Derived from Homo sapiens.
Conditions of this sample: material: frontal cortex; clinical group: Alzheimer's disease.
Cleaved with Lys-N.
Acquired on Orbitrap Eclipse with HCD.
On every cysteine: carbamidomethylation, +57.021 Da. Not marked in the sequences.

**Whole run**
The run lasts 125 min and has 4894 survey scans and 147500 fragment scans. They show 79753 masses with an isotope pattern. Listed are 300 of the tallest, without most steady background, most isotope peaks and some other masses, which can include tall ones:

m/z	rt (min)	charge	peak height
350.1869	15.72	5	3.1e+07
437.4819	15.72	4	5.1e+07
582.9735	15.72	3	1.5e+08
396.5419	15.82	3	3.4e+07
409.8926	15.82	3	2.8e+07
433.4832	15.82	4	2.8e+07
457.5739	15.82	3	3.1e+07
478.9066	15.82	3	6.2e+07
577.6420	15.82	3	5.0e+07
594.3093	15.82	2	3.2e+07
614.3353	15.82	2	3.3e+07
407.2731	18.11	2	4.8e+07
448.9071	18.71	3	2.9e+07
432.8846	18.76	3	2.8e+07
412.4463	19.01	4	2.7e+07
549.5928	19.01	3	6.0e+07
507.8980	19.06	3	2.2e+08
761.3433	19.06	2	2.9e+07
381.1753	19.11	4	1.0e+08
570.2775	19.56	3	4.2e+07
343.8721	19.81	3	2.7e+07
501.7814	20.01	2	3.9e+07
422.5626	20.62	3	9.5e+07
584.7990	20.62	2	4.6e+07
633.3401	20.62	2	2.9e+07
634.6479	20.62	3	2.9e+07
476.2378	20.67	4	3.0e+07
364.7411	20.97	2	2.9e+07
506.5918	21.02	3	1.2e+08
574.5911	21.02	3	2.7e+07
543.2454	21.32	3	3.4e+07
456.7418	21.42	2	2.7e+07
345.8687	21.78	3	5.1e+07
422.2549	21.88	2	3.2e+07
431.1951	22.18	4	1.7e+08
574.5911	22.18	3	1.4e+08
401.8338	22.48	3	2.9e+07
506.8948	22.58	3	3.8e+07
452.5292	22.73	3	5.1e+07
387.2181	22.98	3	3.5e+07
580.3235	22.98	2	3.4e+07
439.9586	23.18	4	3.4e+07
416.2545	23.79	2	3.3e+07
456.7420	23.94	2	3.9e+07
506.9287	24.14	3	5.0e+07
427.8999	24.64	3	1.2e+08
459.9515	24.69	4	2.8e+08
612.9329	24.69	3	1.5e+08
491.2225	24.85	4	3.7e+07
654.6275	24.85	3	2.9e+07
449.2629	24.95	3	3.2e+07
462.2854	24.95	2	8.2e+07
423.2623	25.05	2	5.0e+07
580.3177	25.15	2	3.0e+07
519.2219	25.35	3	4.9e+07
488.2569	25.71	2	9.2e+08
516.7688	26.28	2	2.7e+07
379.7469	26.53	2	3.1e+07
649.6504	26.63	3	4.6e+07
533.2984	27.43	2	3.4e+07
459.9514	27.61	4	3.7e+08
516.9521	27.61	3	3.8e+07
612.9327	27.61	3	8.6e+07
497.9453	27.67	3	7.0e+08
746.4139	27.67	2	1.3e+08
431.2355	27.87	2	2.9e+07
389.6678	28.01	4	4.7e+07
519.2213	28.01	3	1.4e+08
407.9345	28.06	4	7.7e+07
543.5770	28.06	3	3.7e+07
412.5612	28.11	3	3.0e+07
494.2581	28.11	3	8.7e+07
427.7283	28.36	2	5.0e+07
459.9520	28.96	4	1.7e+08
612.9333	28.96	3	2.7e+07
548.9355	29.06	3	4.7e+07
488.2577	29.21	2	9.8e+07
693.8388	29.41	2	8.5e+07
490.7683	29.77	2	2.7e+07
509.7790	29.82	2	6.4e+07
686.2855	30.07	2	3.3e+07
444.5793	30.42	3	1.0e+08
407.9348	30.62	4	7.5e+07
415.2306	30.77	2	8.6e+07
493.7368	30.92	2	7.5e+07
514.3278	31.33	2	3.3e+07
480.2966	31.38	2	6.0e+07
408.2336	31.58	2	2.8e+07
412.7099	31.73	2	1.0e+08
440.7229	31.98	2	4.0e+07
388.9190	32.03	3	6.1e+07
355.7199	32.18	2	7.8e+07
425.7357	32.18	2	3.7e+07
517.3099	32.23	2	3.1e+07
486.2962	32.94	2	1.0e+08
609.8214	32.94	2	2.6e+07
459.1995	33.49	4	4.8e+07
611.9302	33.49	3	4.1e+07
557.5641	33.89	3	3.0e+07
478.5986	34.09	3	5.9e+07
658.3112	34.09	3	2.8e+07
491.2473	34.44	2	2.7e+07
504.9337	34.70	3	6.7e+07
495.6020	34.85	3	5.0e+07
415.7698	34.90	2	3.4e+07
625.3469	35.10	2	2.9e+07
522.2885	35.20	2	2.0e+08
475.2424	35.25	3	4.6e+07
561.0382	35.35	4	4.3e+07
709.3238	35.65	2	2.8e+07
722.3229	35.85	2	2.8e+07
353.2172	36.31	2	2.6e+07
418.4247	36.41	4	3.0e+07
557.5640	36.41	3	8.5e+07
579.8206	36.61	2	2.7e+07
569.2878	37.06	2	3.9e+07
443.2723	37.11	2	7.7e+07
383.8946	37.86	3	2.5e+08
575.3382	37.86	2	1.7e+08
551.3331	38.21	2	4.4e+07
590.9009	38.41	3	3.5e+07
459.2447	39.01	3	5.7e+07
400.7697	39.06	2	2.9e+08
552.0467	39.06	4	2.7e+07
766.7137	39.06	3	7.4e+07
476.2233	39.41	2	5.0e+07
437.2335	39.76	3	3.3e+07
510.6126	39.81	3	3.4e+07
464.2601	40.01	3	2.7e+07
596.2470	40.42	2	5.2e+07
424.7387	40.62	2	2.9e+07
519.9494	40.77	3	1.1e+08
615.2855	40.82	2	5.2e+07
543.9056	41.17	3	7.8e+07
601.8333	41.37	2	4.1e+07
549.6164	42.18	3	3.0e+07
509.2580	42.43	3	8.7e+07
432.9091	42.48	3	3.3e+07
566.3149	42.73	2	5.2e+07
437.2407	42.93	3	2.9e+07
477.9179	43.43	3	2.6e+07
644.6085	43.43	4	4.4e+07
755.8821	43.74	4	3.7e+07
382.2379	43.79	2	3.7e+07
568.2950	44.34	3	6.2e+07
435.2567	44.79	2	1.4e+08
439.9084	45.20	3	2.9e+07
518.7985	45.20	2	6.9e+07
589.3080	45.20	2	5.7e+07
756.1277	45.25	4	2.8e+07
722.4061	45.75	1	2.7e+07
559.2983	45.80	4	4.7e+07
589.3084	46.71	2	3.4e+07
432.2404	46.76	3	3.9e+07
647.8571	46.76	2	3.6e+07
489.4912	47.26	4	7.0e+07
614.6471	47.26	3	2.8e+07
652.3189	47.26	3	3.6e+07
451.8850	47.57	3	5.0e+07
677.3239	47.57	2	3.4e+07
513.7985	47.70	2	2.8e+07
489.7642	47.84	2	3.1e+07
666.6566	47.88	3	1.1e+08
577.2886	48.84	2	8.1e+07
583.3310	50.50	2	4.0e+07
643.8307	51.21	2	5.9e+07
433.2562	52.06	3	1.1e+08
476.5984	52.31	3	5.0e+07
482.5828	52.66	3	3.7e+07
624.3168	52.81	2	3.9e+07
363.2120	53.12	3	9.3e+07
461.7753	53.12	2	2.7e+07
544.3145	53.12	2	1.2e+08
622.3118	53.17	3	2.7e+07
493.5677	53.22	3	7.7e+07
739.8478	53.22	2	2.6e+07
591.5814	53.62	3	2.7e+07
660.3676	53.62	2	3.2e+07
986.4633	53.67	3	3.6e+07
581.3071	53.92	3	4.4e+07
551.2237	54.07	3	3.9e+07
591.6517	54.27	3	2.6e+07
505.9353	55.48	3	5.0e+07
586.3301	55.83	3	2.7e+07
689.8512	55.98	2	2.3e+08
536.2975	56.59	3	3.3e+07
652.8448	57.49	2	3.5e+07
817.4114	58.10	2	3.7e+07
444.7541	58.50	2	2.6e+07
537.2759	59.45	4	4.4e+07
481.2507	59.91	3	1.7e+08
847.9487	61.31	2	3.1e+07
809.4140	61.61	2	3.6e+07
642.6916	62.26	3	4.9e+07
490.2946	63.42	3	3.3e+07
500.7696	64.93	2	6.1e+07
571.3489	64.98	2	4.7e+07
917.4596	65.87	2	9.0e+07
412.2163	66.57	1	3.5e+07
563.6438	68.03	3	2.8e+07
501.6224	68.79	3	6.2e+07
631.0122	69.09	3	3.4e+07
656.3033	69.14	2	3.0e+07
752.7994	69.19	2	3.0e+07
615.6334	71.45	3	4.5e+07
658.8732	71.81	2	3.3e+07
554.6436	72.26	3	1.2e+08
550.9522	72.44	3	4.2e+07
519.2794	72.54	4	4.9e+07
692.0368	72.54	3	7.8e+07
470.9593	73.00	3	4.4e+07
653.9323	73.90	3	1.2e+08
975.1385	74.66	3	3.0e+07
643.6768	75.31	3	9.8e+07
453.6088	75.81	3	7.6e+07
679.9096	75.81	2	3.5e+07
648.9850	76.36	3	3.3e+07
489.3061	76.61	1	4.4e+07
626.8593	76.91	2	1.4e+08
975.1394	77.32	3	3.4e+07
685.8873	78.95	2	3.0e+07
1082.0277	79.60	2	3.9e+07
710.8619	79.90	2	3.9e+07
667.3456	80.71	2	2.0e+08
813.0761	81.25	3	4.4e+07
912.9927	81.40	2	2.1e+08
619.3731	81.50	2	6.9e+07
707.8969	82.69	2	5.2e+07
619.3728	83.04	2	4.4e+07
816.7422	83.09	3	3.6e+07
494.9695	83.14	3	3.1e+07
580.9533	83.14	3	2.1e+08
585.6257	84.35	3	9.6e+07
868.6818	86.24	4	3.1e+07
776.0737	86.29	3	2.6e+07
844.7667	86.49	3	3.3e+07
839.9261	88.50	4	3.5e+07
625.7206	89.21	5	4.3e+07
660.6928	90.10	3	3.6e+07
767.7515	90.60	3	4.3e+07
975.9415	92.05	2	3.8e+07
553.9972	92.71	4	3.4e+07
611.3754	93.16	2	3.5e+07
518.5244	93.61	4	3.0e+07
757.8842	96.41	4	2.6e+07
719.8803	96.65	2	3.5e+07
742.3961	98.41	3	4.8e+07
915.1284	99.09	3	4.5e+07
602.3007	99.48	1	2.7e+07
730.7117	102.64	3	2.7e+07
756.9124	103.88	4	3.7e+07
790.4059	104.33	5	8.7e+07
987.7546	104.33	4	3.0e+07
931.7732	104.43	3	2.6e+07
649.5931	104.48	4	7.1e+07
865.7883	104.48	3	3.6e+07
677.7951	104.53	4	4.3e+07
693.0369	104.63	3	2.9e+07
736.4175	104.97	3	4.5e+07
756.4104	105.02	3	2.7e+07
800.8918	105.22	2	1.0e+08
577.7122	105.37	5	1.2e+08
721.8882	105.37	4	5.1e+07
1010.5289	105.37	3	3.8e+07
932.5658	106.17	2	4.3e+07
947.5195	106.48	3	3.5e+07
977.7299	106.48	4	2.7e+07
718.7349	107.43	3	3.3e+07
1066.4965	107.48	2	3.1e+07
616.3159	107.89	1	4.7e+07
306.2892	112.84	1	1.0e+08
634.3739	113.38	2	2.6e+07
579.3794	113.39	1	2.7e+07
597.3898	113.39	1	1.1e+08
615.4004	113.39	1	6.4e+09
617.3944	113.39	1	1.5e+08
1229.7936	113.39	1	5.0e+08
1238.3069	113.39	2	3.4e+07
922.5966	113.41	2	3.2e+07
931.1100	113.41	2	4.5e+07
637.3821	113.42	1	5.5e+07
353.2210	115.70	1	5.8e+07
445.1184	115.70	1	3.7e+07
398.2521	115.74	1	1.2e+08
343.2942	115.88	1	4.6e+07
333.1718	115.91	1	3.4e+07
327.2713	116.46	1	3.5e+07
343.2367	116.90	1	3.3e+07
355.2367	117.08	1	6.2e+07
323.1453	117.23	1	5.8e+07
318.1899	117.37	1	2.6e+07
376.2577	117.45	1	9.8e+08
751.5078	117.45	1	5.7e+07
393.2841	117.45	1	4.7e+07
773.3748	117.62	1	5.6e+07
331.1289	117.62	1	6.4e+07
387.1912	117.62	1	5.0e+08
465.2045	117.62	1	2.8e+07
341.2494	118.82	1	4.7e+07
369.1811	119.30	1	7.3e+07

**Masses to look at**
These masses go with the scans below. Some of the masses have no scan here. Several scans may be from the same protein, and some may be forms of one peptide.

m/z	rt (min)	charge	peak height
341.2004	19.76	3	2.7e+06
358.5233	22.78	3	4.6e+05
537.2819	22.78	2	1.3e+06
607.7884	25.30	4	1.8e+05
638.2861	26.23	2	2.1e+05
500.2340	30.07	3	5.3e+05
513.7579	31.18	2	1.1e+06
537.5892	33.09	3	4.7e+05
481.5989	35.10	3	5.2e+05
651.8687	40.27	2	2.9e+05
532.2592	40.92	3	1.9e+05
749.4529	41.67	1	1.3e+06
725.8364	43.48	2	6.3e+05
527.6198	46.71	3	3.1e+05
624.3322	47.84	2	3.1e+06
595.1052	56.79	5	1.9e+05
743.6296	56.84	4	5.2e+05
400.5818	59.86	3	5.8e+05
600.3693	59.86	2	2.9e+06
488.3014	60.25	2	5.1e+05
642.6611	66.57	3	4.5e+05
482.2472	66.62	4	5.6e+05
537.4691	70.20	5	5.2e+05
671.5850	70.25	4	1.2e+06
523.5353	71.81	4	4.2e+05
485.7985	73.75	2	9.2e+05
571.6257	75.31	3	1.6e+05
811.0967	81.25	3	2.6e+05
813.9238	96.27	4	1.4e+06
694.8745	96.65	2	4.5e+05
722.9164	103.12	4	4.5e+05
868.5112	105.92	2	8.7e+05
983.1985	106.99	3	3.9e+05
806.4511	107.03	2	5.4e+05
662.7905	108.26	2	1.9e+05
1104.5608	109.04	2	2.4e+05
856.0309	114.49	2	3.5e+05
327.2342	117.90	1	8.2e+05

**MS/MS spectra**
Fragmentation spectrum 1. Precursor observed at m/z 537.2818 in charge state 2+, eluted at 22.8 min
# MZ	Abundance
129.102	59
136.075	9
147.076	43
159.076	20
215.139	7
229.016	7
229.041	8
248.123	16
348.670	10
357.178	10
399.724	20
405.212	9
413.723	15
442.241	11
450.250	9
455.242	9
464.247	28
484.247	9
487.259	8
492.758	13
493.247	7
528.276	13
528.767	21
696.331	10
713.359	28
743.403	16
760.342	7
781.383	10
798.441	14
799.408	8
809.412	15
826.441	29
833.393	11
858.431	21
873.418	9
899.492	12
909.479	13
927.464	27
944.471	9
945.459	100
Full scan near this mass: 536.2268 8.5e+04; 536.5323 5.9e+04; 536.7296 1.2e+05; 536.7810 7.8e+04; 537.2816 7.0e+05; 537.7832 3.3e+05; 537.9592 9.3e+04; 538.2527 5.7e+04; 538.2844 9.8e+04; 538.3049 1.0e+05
Candidates:
1. KSDRPELTGA (99%)
Labelled peaks: 147.076 [y_2], 159.076 [int TG], 215.139 [int LT], 248.123 [y_3], 348.670 [b_6-NH3(2+)], 357.178 [b_6(2+)], 405.212 [b_7-NH3(2+)], 413.723 [b_7(2+)], 455.242 [b_8-H2O(2+)], 464.247 [b_8(2+)], 484.247 [b_9-NH3(2+)], 487.259 [b_4], 492.758 [b_9(2+)], 528.276 [prec-H2O(2+)], 528.767 [prec-NH3(2+)], 696.331 [b_6-NH3], 713.359 [b_6], 743.403 [y_7], 798.441 [a_7], 809.412 [b_7-NH3], 826.441 [b_7], 858.431 [y_8], 909.479 [b_8-H2O], 945.459 [y_9]

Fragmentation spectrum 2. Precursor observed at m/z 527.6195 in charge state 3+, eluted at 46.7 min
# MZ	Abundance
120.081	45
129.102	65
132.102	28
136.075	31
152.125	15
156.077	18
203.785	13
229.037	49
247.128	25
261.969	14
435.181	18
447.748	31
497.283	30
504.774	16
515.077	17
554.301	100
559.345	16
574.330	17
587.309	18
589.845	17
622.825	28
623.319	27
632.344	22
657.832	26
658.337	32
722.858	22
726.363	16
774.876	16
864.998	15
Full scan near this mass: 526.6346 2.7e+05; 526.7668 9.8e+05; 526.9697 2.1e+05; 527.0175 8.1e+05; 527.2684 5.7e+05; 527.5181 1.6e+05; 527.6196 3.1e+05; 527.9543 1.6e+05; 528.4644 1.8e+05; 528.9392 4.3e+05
Candidates:
1. KGAGRNPGGVVNVGADI (90%)
Labelled peaks: 120.081 [b_3-H2O(2+)], 132.102 [y_1], 247.128 [y_2], 447.748 [b_10(2+)], 497.283 [b_11(2+)], 554.301 [b_12(2+)], 632.344 [b_14(2+)]

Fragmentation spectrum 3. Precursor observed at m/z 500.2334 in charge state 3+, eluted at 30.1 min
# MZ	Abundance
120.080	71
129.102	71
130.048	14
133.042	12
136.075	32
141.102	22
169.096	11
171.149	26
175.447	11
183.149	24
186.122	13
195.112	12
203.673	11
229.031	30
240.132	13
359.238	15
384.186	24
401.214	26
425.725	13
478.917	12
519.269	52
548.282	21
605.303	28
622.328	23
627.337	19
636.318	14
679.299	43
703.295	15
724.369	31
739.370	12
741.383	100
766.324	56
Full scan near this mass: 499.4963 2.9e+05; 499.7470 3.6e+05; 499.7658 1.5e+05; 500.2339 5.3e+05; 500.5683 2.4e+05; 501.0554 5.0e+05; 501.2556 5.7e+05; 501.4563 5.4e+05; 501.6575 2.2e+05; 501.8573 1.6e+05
Candidates:
1. KGSQFGQSCCLRA (99%)
Labelled peaks: 120.080 [Imm-F], 133.042 [Imm-C(cam)], 169.096 [b_2-NH3], 186.122 [b_2], 359.238 [y_3], 384.186 [b_4-NH3], 401.214 [b_4], 519.269 [y_4], 548.282 [b_5], 605.303 [b_6], 679.299 [y_5], 766.324 [y_6]

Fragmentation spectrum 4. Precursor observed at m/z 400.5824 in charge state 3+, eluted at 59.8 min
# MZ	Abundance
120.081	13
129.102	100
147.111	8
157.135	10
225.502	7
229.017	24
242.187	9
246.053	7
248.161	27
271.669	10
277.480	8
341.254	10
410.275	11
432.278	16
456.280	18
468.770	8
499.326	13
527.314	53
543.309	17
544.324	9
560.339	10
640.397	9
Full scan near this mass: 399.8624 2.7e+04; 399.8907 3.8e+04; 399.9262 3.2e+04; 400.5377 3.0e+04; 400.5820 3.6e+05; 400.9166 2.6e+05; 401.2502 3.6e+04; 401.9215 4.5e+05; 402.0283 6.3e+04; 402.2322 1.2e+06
Candidates:
1. KVLDALQAIKT (99%)
Labelled peaks: 242.187 [int IK], 248.161 [y_2], 271.669 [y_5-H2O(2+)], 341.254 [b_3], 432.278 [y_4], 456.280 [b_4], 499.326 [a_5], 527.314 [b_5], 543.309 [y_5-NH3], 560.339 [y_5], 640.397 [b_6]

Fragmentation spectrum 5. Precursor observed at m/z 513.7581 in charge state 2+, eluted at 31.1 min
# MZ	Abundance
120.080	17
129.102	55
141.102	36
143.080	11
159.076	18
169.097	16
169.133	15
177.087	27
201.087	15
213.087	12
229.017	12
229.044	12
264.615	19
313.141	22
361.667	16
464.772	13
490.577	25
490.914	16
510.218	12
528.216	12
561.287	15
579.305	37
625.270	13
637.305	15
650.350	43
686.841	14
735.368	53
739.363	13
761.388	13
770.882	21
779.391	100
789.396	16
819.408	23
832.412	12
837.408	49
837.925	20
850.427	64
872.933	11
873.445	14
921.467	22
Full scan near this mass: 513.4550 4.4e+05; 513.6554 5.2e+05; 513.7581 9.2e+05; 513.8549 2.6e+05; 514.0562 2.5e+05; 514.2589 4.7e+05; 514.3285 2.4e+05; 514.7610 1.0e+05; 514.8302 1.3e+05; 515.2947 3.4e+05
Candidates:
1. KYSSLAEAAS (99%)
Labelled peaks: 159.076 [y_2-H2O], 177.087 [y_2], 561.287 [y_6], 650.350 [b_6], 761.388 [b_7-H2O], 779.391 [b_7], 832.412 [b_8-H2O], 850.427 [b_8], 921.467 [b_9]

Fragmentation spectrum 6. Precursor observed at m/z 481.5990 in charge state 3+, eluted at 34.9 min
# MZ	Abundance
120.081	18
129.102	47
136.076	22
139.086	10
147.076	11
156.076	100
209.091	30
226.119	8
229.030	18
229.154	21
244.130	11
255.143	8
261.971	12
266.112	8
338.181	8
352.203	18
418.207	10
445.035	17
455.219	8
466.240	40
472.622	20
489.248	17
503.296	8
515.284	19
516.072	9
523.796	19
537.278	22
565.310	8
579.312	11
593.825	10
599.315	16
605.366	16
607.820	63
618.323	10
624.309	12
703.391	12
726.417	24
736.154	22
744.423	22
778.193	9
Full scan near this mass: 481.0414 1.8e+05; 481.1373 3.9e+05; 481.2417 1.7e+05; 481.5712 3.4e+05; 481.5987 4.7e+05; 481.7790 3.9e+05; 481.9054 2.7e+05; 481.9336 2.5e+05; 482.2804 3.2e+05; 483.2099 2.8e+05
Candidates:
1. KRRFDPTQQGPI (90%)
Labelled peaks: 120.081 [Imm-F], 229.154 [y_2], 352.203 [b_5(2+)], 515.284 [b_8(2+)], 579.312 [b_9(2+)], 599.315 [b_10-NH3(2+)], 607.820 [b_10(2+)], 703.391 [b_5]

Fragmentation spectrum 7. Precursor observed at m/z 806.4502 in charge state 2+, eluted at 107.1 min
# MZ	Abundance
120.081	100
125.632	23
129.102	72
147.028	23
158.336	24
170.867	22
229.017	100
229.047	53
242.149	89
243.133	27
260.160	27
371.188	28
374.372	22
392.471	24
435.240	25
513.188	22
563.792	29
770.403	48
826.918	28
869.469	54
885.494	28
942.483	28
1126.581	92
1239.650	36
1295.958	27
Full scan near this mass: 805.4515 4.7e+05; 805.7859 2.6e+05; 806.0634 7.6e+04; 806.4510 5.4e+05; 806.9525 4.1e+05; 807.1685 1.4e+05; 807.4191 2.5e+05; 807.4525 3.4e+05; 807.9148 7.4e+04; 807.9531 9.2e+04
Candidates:
1. KDQVDIAVQELLQL (90%)
Labelled peaks: 242.149 [y_2-H2O], 243.133 [y_2-NH3], 260.160 [y_2], 435.240 [b_8(2+)], 563.792 [b_10(2+)], 770.403 [b_7], 869.469 [b_8], 1126.581 [b_10], 1239.650 [b_11]

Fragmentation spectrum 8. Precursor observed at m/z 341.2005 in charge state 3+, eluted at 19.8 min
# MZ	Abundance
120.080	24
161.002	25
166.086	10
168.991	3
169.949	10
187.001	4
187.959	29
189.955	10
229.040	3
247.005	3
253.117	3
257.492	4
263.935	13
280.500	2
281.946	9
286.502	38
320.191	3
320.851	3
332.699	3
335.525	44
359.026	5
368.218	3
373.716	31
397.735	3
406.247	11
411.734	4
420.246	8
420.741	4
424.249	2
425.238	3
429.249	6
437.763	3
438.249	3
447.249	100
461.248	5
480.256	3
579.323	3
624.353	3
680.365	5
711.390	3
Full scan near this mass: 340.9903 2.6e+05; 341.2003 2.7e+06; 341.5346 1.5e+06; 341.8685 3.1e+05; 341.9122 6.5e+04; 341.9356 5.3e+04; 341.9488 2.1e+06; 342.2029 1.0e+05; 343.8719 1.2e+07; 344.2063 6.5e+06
Candidates:
1. KGRTVRASF (98%)
Labelled peaks: 120.080 [Imm-F], 166.086 [y_1], 253.117 [y_2], 335.525 [prec-NH3(3+)], 420.246 [b_8-NH3(2+)], 438.249 [y_8-H2O(2+)], 447.249 [y_8(2+)], 480.256 [y_4], 579.323 [y_5], 680.365 [y_6]

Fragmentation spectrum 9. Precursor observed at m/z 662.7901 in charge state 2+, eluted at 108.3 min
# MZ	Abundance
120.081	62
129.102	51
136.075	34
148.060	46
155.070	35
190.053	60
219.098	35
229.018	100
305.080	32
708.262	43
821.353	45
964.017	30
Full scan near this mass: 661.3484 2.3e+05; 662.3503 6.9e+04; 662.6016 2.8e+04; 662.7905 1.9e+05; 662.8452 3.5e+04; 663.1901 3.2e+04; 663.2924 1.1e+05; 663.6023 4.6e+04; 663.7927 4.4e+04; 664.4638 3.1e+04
Candidates:
1. [Acetyl]-M[Oxidation]DFQQLADVAE (99%)
Labelled peaks: 120.081 [Imm-F], 148.060 [y_1], 190.053 [b_1], 219.098 [y_2], 305.080 [b_2], 708.262 [b_5], 821.353 [b_6]

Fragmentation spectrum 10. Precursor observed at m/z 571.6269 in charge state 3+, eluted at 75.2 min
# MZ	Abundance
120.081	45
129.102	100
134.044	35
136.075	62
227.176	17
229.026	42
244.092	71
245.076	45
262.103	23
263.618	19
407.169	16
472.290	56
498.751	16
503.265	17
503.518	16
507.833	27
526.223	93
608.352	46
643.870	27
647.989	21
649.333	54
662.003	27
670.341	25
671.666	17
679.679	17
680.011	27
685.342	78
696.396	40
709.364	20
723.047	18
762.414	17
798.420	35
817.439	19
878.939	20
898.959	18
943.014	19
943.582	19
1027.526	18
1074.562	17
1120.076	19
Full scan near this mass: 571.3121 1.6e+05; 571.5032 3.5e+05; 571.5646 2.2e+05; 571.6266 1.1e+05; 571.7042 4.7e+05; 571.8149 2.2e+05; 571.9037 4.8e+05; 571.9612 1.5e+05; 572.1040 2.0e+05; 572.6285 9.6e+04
Candidates:
1. KEAPCVLIYIPDGHT (90%)
Labelled peaks: 136.075 [Imm-Y], 263.618 [y_5(2+)], 407.169 [int PDGH], 526.223 [y_5], 685.342 [b_6], 798.420 [b_7], 1074.562 [b_9]

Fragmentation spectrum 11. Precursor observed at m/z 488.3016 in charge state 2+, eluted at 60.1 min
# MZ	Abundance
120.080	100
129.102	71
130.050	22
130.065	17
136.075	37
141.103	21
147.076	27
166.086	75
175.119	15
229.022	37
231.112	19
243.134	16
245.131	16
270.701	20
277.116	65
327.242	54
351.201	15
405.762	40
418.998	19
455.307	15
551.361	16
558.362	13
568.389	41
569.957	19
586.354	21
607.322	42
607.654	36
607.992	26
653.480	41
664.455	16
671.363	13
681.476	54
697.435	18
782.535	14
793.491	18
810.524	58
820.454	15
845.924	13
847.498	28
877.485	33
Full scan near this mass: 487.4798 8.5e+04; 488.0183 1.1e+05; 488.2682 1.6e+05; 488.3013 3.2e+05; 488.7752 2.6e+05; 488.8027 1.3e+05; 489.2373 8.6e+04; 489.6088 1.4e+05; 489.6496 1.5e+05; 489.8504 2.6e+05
Candidates:
1. KGRLIIEF (85%)
Labelled peaks: 120.080 [Imm-F], 166.086 [y_1], 243.134 [int IE], 277.116 [y_2-H2O], 405.762 [b_7(2+)], 455.307 [b_4], 551.361 [b_5-NH3], 568.389 [b_5], 653.480 [a_6], 664.455 [b_6-NH3], 681.476 [b_6], 793.491 [b_7-NH3], 810.524 [b_7], 847.498 [y_7]

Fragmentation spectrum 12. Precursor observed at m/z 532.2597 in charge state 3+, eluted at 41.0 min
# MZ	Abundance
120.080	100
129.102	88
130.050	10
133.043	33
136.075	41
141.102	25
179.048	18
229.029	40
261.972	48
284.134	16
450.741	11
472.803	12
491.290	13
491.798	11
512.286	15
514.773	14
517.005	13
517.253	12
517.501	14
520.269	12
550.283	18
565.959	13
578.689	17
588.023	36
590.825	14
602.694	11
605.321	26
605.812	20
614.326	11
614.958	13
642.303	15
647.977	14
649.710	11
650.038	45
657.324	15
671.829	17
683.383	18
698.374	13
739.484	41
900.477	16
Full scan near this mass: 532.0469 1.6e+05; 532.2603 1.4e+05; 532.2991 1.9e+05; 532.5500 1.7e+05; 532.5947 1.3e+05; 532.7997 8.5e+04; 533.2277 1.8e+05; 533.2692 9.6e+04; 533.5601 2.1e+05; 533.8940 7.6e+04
Candidates:
1. KRMQDQLQAQDFS (90%)
Labelled peaks: 120.080 [Imm-F], 450.741 [b_7(2+)], 514.773 [b_8(2+)], 550.283 [b_9(2+)], 605.321 [b_10-H2O(2+)], 605.812 [b_10-NH3(2+)], 614.326 [b_10(2+)], 642.303 [b_5-NH3], 671.829 [b_11(2+)], 900.477 [b_7]

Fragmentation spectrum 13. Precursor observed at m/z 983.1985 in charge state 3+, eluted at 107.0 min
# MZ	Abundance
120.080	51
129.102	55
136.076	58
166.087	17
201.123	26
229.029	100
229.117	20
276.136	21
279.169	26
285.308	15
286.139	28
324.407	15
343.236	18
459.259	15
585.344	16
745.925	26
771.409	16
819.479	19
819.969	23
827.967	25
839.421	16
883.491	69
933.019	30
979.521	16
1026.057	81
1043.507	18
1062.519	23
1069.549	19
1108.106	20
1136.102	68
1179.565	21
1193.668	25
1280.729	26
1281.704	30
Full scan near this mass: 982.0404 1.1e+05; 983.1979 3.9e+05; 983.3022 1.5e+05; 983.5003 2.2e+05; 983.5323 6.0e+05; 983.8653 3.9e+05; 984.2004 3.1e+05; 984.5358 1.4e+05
Candidates:
1. KTIVAINKDPEAPIFQVADYGIVADLF (90%)
Labelled peaks: 120.080 [Imm-F], 136.076 [Imm-Y], 166.087 [y_1], 201.123 [int DL-CO], 229.117 [int DL], 279.169 [y_2], 286.139 [int VAD], 343.236 [b_3], 745.925 [b_14(2+)], 819.479 [b_15(2+)], 883.491 [b_16(2+)], 933.019 [b_17(2+)], 1026.057 [b_19(2+)], 1136.102 [b_21(2+)], 1280.729 [b_12]

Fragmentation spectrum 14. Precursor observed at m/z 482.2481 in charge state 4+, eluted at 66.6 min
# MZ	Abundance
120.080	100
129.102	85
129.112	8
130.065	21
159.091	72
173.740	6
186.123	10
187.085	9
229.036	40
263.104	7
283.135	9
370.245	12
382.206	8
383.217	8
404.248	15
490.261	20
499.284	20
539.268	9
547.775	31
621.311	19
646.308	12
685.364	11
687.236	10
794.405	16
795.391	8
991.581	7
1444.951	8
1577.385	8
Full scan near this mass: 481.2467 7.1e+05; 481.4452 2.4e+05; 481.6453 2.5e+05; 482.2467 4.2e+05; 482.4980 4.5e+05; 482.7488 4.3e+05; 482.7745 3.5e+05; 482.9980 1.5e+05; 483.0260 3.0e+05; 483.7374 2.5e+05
Candidates:
1. KAAVEWFDGKDFQGSKL (90%)
Labelled peaks: 120.080 [Imm-F], 159.091 [Imm-W], 186.123 [int GK], 263.104 [int FD], 370.245 [b_4], 404.248 [y_4], 490.261 [y_9(2+)], 499.284 [b_5], 539.268 [y_10-NH3(2+)], 547.775 [y_10(2+)], 621.311 [y_11(2+)], 685.364 [b_6], 794.405 [y_7]

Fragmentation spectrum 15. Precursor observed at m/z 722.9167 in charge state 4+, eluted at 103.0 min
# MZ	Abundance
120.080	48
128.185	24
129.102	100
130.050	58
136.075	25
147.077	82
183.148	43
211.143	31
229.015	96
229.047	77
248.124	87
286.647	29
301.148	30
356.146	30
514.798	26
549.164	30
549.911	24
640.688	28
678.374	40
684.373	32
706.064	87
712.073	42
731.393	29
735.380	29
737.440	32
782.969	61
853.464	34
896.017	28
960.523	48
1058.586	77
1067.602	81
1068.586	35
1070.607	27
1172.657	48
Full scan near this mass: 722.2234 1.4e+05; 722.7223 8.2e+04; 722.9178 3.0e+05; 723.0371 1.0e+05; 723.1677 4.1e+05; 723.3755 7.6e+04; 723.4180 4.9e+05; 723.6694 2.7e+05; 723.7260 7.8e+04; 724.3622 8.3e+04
Candidates:
1. KVLVAQHDVYKGLLPEELTPLILATQ (90%)
Labelled peaks: 130.050 [y_1-NH3], 136.075 [Imm-Y], 147.077 [y_1], 211.143 [b_2-NH3], 248.124 [y_2], 301.148 [y_3-H2O], 356.146 [int PEE], 640.688 [b_17(3+)], 678.374 [b_18(3+)], 712.073 [b_19(3+)], 782.969 [b_14(2+)], 896.017 [b_16(2+)], 960.523 [b_17(2+)], 1058.586 [b_19-H2O(2+)], 1067.602 [b_19(2+)], 1172.657 [b_21(2+)]

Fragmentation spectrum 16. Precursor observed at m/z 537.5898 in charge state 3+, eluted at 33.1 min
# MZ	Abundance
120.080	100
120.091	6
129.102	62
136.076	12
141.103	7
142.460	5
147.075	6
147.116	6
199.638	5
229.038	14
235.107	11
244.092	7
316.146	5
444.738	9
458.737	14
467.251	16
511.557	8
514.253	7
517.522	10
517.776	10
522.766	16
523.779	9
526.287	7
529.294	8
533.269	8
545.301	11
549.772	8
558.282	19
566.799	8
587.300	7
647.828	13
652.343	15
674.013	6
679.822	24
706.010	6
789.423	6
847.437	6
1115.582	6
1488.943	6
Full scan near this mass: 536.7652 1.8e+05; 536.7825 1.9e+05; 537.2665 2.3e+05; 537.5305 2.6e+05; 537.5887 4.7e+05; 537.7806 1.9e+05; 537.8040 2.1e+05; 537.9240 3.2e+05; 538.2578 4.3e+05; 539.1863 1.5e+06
Relative to scan 12, this peptide measures about 15.99 Da heavier. Moved by the same mass, divided by the ion's charge: scan 12's b_7(2+) to 458.737, b_8(2+) to 522.766, b_9(2+) to 558.282, b_11(2+) to 679.822.
Candidates:
1. KRM[Oxidation]QDQLQAQDFS (90%)
Labelled peaks: 120.080 [Imm-F], 235.107 [y_2-H2O], 244.092 [int QD], 458.737 [b_7(2+)], 514.253 [b_8-NH3(2+)], 522.766 [b_8(2+)], 549.772 [b_9-NH3(2+)], 558.282 [b_9(2+)], 679.822 [b_11(2+)], 1115.582 [b_9]

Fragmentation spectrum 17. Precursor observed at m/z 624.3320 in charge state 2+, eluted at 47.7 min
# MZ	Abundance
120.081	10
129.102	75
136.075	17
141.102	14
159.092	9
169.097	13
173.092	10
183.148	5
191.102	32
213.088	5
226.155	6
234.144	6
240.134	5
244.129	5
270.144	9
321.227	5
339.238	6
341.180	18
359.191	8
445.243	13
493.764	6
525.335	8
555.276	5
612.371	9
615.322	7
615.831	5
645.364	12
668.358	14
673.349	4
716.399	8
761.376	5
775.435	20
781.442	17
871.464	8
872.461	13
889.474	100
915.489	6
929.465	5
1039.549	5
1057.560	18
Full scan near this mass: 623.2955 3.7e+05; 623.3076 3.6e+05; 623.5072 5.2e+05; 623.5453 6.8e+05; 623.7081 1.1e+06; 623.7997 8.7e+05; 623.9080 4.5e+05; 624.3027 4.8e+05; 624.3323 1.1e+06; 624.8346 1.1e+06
Candidates:
1. KPISVSYNPATA (99%)
Labelled peaks: 136.075 [Imm-Y], 141.102 [int PA-CO], 169.097 [int PA], 173.092 [y_2-H2O], 191.102 [y_2], 226.155 [b_2], 244.129 [y_3-H2O], 270.144 [int PAT], 321.227 [b_3-H2O], 339.238 [b_3], 341.180 [y_4-H2O], 359.191 [y_4], 445.243 [b_8(2+)], 493.764 [b_9(2+)], 525.335 [b_5], 612.371 [b_6], 615.322 [prec-H2O(2+)], 615.831 [prec-NH3(2+)], 775.435 [b_7], 871.464 [b_8-H2O], 872.461 [b_8-NH3], 889.474 [b_8], 1039.549 [b_10-H2O], 1057.560 [b_10]

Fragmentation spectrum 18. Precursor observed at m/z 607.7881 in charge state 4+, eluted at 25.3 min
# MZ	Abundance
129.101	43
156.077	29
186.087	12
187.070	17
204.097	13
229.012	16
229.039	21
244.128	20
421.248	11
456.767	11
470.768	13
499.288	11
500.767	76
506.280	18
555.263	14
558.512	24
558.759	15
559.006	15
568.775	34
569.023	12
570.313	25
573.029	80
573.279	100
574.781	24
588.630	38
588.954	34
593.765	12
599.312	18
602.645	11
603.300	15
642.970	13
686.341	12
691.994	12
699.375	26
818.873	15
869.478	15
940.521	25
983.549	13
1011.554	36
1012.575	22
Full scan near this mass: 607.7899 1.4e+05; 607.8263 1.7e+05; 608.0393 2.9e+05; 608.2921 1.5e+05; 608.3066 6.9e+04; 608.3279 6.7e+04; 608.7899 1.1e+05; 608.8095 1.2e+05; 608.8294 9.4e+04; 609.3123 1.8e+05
Candidates: none found

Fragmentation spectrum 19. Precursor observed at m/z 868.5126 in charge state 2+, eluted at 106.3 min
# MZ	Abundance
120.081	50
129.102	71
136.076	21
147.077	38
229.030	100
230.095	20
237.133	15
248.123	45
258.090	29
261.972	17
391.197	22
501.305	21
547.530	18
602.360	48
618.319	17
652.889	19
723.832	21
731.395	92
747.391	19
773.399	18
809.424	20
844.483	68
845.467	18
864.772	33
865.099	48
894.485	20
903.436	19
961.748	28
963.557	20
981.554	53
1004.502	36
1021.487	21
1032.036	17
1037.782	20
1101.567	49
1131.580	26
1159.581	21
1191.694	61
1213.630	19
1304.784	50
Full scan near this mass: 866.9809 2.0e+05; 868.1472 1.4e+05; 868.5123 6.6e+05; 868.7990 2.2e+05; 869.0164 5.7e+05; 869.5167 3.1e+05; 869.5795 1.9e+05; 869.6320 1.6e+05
Candidates:
1. KGLLPEELTPLILATQ (90%)
Labelled peaks: 147.077 [y_1], 248.123 [y_2], 652.889 [b_12(2+)], 963.557 [b_9-H2O], 981.554 [b_9], 1191.694 [b_11], 1304.784 [b_12]

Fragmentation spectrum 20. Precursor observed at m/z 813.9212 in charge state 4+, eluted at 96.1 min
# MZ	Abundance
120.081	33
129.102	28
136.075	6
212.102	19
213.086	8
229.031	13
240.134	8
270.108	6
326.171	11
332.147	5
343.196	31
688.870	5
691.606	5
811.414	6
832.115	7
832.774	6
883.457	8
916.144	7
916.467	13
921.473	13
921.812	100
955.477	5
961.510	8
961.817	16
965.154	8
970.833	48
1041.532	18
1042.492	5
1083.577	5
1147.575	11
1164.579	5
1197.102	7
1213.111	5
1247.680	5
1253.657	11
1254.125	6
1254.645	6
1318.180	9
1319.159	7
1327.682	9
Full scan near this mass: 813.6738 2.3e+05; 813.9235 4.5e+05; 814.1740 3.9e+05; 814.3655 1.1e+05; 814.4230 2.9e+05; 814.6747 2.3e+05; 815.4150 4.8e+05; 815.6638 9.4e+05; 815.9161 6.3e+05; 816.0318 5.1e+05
Candidates:
1. KELVN[Deamidated]NLAEIYGRIEREHQISPGDFPNL (25%)
2. KELVNN[Deamidated]LAEIYGRIEREHQISPGDFPNL (25%)
Same sequence; the site is what is uncertain.
Labelled peaks under the best match: 120.081 [Imm-F], 136.075 [Imm-Y], 212.102 [int PN], 240.134 [b_2-H2O], 270.108 [int PGD], 326.171 [y_3-NH3], 343.196 [y_3], 832.115 [b_21(3+)], 883.457 [b_23(3+)], 921.812 [b_24(3+)], 970.833 [b_25(3+)], 1083.577 [b_18(2+)], 1147.575 [b_19(2+)], 1247.680 [b_21(2+)], 1327.682 [b_12-H2O]

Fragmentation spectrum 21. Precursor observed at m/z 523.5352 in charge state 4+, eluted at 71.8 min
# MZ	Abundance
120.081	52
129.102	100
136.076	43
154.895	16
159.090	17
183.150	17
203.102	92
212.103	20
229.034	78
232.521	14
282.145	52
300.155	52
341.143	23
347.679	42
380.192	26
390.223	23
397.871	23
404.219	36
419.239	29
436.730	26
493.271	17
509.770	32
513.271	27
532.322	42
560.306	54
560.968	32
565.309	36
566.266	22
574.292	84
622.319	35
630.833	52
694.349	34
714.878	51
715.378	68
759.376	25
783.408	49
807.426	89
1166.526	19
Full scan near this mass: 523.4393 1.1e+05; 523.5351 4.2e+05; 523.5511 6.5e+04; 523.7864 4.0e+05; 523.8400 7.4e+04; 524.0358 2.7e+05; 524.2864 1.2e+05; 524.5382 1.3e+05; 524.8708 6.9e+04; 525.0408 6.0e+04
Candidates:
1. KLEGHELPNELPAHLLPPS (99%)
Labelled peaks: 203.102 [y_2], 212.103 [int PN], 282.145 [y_3-H2O], 300.155 [y_3], 341.143 [int PNE], 347.679 [b_6(2+)], 380.192 [int HEL], 404.219 [b_7(2+)], 419.239 [int LPAH], 509.770 [b_9(2+)], 532.322 [int PAHLL], 560.306 [b_15(3+)], 565.309 [b_5], 574.292 [b_10(2+)], 622.319 [b_11-NH3(2+)], 630.833 [b_11(2+)], 694.349 [b_6], 714.878 [b_13(2+)], 715.378 [b_13(2+) 13C], 783.408 [b_14(2+)], 807.426 [b_7]

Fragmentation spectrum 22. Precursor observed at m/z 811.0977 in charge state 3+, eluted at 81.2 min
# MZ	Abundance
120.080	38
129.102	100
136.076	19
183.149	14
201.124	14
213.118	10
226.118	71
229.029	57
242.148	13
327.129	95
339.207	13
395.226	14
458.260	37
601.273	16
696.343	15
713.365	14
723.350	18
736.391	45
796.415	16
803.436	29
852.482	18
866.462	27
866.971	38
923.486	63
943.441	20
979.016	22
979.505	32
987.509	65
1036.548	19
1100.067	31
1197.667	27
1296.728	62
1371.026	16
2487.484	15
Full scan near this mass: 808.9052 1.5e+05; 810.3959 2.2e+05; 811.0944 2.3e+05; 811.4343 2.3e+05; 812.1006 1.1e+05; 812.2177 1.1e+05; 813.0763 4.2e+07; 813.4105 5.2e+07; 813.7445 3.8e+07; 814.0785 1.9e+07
Candidates:
1. KTSLADQEEVRTIFINQPQLT (90%)
Labelled peaks: 120.080 [Imm-F], 242.148 [b_5-H2O(2+)], 458.260 [y_4], 736.391 [b_13(2+)], 796.415 [y_7-NH3], 866.462 [b_15(2+)], 866.971 [b_15(2+) 13C], 923.486 [b_16(2+)], 979.016 [b_17-NH3(2+)], 987.509 [b_17(2+)], 1100.067 [b_19(2+)]

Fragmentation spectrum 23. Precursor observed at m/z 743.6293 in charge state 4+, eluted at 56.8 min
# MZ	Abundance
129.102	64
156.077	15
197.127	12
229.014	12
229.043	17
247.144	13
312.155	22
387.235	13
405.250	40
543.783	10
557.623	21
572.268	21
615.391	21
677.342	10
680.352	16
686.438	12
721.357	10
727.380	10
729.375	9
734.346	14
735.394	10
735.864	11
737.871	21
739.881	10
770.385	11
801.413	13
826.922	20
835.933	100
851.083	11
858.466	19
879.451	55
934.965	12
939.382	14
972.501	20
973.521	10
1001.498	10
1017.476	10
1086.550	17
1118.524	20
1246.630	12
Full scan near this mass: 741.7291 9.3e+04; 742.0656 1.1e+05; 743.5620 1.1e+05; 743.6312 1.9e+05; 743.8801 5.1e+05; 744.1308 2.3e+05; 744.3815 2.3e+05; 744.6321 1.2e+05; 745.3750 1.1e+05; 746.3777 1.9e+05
Candidates:
1. KLYPIAN[Deamidated]GNNQSPVDIKTSETKHDTSL (90%)
Labelled peaks: 197.127 [int PV], 312.155 [int PVD], 387.235 [b_3-H2O], 405.250 [b_3], 543.783 [b_10(2+)], 557.623 [y_15(3+)], 572.268 [y_5], 615.391 [b_5], 680.352 [y_12(2+)], 737.871 [y_13(2+)], 801.413 [y_7], 826.922 [y_15-H2O(2+)], 835.933 [y_15(2+)], 858.466 [b_8], 879.451 [y_16(2+)], 934.965 [y_17-NH3(2+)], 972.501 [b_9], 1017.476 [y_9], 1086.550 [b_10], 1118.524 [y_10], 1246.630 [y_11]

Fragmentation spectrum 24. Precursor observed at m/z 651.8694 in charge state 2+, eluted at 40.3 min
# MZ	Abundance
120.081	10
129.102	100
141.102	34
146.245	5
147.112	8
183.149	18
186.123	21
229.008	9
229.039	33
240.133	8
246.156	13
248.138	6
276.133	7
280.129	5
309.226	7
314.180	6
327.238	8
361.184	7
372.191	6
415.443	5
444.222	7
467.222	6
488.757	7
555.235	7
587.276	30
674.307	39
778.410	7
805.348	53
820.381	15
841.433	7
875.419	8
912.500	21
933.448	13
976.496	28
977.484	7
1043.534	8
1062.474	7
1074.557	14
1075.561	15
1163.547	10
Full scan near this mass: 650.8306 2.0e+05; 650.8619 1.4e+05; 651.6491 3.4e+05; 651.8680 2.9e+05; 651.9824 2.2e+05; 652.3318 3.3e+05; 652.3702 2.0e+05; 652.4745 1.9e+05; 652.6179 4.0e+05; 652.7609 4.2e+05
Candidates:
1. KVVPEM[Oxidation]TEILK (90%)
Labelled peaks: 129.102 [y_1-H2O], 147.112 [y_1], 309.226 [b_3-H2O], 327.238 [b_3], 488.757 [y_8(2+)], 912.500 [y_8-CH4SO], 976.496 [y_8], 1043.534 [b_9], 1075.561 [y_9]

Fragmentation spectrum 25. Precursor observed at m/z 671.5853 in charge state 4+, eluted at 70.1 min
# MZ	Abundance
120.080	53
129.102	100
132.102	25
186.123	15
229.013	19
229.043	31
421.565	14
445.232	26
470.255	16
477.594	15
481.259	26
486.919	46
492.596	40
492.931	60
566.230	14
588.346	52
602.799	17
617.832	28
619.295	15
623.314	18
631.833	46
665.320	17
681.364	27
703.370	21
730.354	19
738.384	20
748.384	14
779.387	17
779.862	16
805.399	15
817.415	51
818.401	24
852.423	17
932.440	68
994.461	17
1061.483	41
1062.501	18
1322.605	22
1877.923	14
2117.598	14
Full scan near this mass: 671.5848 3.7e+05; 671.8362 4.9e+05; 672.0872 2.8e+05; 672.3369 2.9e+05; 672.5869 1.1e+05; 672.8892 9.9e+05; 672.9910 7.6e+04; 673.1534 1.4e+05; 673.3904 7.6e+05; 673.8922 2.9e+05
Candidates:
1. KEIINVGHSFHVNFEDNDNRSVL (99%)
Labelled peaks: 120.080 [Imm-F], 132.102 [y_1], 421.565 [b_11(3+)], 481.259 [b_9-NH3(2+)], 492.596 [b_13(3+)], 492.931 [b_13(3+) 13C], 588.346 [y_5], 623.314 [b_11-NH3(2+)], 631.833 [b_11(2+)], 681.364 [b_12(2+)], 703.370 [y_6], 738.384 [b_13(2+)], 779.862 [y_13(2+)], 817.415 [y_7], 818.401 [b_21(3+)], 852.423 [y_22(3+)], 932.440 [y_8], 1061.483 [y_9], 1322.605 [y_11]

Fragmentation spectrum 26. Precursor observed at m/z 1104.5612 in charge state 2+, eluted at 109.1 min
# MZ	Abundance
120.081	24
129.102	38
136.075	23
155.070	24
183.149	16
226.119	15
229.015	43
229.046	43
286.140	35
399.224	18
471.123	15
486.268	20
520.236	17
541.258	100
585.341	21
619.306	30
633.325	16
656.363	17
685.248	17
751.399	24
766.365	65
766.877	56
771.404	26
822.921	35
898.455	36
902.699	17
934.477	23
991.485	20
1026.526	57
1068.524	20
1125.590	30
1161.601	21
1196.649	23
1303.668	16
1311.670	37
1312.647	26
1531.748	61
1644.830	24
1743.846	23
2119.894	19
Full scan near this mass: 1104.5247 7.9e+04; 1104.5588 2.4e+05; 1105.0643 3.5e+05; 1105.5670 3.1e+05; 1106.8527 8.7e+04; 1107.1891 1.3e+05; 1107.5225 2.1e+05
Candidates:
1. KDPEAPIFQVADYGIVADLF (90%)
Labelled peaks: 120.081 [Imm-F], 136.075 [Imm-Y], 226.119 [b_2-H2O], 286.140 [int VAD], 399.224 [int IVAD], 486.268 [int PIFQ], 541.258 [b_5], 585.341 [int PIFQV], 751.399 [b_7], 766.365 [b_14(2+)], 822.921 [b_15(2+)], 898.455 [b_8], 1026.526 [b_9], 1125.590 [b_10], 1196.649 [b_11], 1311.670 [b_12], 1531.748 [b_14], 1644.830 [b_15]

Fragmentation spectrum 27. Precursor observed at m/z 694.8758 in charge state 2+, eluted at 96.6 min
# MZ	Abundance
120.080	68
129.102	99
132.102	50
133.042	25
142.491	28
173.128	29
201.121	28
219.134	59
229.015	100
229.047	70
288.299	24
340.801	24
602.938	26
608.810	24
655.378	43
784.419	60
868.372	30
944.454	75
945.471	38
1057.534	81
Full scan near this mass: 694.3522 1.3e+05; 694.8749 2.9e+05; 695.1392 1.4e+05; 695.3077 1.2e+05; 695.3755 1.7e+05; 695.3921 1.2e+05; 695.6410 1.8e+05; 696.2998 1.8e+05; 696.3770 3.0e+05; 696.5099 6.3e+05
Candidates:
1. KINEAVECLLSL (99%)
Labelled peaks: 132.102 [y_1], 133.042 [Imm-C(cam)], 201.121 [y_2-H2O], 219.134 [y_2], 655.378 [b_6], 784.419 [b_7], 944.454 [b_8], 1057.534 [b_9]

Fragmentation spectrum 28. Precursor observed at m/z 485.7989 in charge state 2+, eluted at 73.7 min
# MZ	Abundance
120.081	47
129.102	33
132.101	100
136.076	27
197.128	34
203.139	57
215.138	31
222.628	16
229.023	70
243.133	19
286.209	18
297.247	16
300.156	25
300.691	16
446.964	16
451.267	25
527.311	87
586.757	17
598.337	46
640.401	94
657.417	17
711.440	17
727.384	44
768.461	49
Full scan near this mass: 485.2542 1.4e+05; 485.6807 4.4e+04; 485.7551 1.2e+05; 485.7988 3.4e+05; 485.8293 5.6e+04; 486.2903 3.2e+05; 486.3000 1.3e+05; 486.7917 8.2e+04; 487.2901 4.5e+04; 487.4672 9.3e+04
Candidates:
1. KVLDALQAI (98%)
Labelled peaks: 132.101 [y_1], 203.139 [y_2], 300.156 [int LDA], 640.401 [b_6], 768.461 [b_7]

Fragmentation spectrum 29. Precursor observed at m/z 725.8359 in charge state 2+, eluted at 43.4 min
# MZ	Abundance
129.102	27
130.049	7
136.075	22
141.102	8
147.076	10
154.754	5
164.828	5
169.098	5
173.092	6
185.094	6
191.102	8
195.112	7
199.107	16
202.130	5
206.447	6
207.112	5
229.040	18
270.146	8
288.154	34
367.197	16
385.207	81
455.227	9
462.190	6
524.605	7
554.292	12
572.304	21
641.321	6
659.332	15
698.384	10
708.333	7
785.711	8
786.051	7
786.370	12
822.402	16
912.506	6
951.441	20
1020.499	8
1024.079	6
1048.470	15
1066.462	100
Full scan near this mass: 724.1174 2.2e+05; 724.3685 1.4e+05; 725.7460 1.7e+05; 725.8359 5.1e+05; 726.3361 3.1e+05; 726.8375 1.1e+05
Candidates:
1. KGDATVSYEDPPTA (99%)
Labelled peaks: 136.075 [Imm-Y], 169.098 [b_2-NH3], 173.092 [y_2-H2O], 191.102 [y_2], 195.112 [int PP], 199.107 [int PT], 270.146 [y_3-H2O], 288.154 [y_3], 367.197 [y_4-H2O], 385.207 [y_4], 455.227 [b_5-H2O], 554.292 [b_6-H2O], 572.304 [b_6], 641.321 [b_7-H2O], 659.332 [b_7], 822.402 [b_8], 951.441 [b_9], 1066.462 [b_10]

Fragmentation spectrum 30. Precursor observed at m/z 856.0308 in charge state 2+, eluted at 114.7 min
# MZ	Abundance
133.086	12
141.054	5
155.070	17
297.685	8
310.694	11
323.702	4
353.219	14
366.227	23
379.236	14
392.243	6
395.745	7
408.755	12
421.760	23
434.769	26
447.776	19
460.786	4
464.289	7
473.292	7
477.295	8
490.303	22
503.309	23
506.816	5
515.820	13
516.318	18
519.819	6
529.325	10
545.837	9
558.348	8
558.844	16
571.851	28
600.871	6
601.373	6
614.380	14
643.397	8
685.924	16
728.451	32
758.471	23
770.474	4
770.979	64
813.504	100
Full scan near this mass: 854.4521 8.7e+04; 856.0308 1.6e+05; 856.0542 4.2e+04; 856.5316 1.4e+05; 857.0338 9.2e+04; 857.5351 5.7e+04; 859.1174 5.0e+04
Candidates:
1. KKMVTPKKRVRRPS (20%)
2. KKLAEVTKVVVRNLN (5%)
The evidence is split between these peptides.
Labelled peaks under the best match: 614.380 [y_5], 770.474 [y_6], 813.504 [b_7]

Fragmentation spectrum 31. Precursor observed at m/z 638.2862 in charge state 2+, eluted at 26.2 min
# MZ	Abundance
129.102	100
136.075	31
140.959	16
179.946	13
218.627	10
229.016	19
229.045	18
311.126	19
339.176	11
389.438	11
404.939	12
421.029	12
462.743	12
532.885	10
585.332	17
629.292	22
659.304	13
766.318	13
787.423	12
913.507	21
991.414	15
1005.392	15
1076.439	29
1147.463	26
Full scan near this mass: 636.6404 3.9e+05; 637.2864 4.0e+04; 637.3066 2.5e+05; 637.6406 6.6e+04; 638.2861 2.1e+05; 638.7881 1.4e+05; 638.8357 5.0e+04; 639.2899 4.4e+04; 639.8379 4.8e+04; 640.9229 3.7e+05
Candidates:
1. KAAGSDKFCYE (90%)
Labelled peaks: 136.075 [Imm-Y], 311.126 [y_2], 629.292 [prec-H2O(2+)], 787.423 [b_8-H2O], 1005.392 [y_8], 1076.439 [y_9], 1147.463 [y_10]

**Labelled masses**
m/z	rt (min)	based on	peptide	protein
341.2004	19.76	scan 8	KGRTVRASF	CA1
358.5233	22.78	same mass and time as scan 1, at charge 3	KSDRPELTGA	ETFA
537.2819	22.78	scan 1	KSDRPELTGA	ETFA
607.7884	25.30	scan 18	no label	-
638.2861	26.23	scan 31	KAAGSDKFCYE	ADAM23
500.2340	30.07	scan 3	KGSQFGQSCCLRA	EPRS1
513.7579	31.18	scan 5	KYSSLAEAAS	CA1
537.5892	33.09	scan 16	KRM[Oxidation]QDQLQAQDFS	EHD3
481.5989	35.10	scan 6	KRRFDPTQQGPI	ADAM23
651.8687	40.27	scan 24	KVVPEM[Oxidation]TEILK	ETFA
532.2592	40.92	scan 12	KRMQDQLQAQDFS	EHD3
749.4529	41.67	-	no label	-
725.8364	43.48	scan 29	KGDATVSYEDPPTA	EWSR1
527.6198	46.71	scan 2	KGAGRNPGGVVNVGADI	PTPRN
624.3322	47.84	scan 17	KPISVSYNPATA	CA1
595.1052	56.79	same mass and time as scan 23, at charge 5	KLYPIAN[Deamidated]GNNQSPVDIKTSETKHDTSL	CA1
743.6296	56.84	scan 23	KLYPIAN[Deamidated]GNNQSPVDIKTSETKHDTSL	CA1
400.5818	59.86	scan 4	KVLDALQAIKT	CA1
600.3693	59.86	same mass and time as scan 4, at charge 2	KVLDALQAIKT	CA1
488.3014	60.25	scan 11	KGRLIIEF	DNAJA1
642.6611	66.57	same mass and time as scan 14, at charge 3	KAAVEWFDGKDFQGSKL	EWSR1
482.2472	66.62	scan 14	KAAVEWFDGKDFQGSKL	EWSR1
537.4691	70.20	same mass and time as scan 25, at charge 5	KEIINVGHSFHVNFEDNDNRSVL	CA1
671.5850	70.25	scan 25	KEIINVGHSFHVNFEDNDNRSVL	CA1
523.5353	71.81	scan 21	KLEGHELPNELPAHLLPPS	EHD3
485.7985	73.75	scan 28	KVLDALQAI	CA1
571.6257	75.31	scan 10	KEAPCVLIYIPDGHT	EPRS1
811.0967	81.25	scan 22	KTSLADQEEVRTIFINQPQLT	ATP8A1
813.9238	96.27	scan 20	KELVN[Deamidated]NLAEIYGRIEREHQISPGDFPNL (only a guess)	EHD3, if the peptide is right
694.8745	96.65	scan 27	KINEAVECLLSL	EPRS1
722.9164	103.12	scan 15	KVLVAQHDVYKGLLPEELTPLILATQ	ETFA
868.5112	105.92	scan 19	KGLLPEELTPLILATQ	ETFA
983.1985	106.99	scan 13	KTIVAINKDPEAPIFQVADYGIVADLF	ETFA
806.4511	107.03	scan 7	KDQVDIAVQELLQL	EPRS1
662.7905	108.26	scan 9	[Acetyl]-M[Oxidation]DFQQLADVAE	MTURN
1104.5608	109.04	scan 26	KDPEAPIFQVADYGIVADLF	ETFA
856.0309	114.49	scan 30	KKMVTPKKRVRRPS (only a guess)	-
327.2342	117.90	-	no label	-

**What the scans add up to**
- Scans 1, 13, 15, 19, 24 and 26: 6 peptides of Electron transfer flavoprotein subunit alpha, mitochondrial (ETFA, P13804). These scans cover residues 75-100, 206-215 and 294-331 of its 333 residues.
- Scans 3, 7, 10 and 27: 4 peptides of Bifunctional glutamate/proline--tRNA ligase (EPRS1, P07814). These scans cover residues 328-340, 693-707, 849-860 and 925-938 of its 1512 residues.
- Scans 4, 5, 8, 17, 23, 25 and 28: 7 peptides of Carbonic anhydrase 1 (CA1, P00915). These scans cover residues 19-80, 128-137, 160-170 and 253-261 of its 261 residues.
- Scans 6 and 31: 2 peptides of Disintegrin and metalloproteinase domain-containing protein 23 (ADAM23, O75077). These scans cover residues 618-628 and 821-832 of its 832 residues.
- Scans 12, 16 and 21: 2 peptides of EH domain-containing protein 3 (EHD3, Q9NZN3). These scans cover residues 357-369 and 511-529 of its 535 residues. Scan 20 may belong here too.
- Scans 14 and 29: 2 peptides of RNA-binding protein EWS (EWSR1, Q01844). These scans cover residues 410-440 of its 656 residues.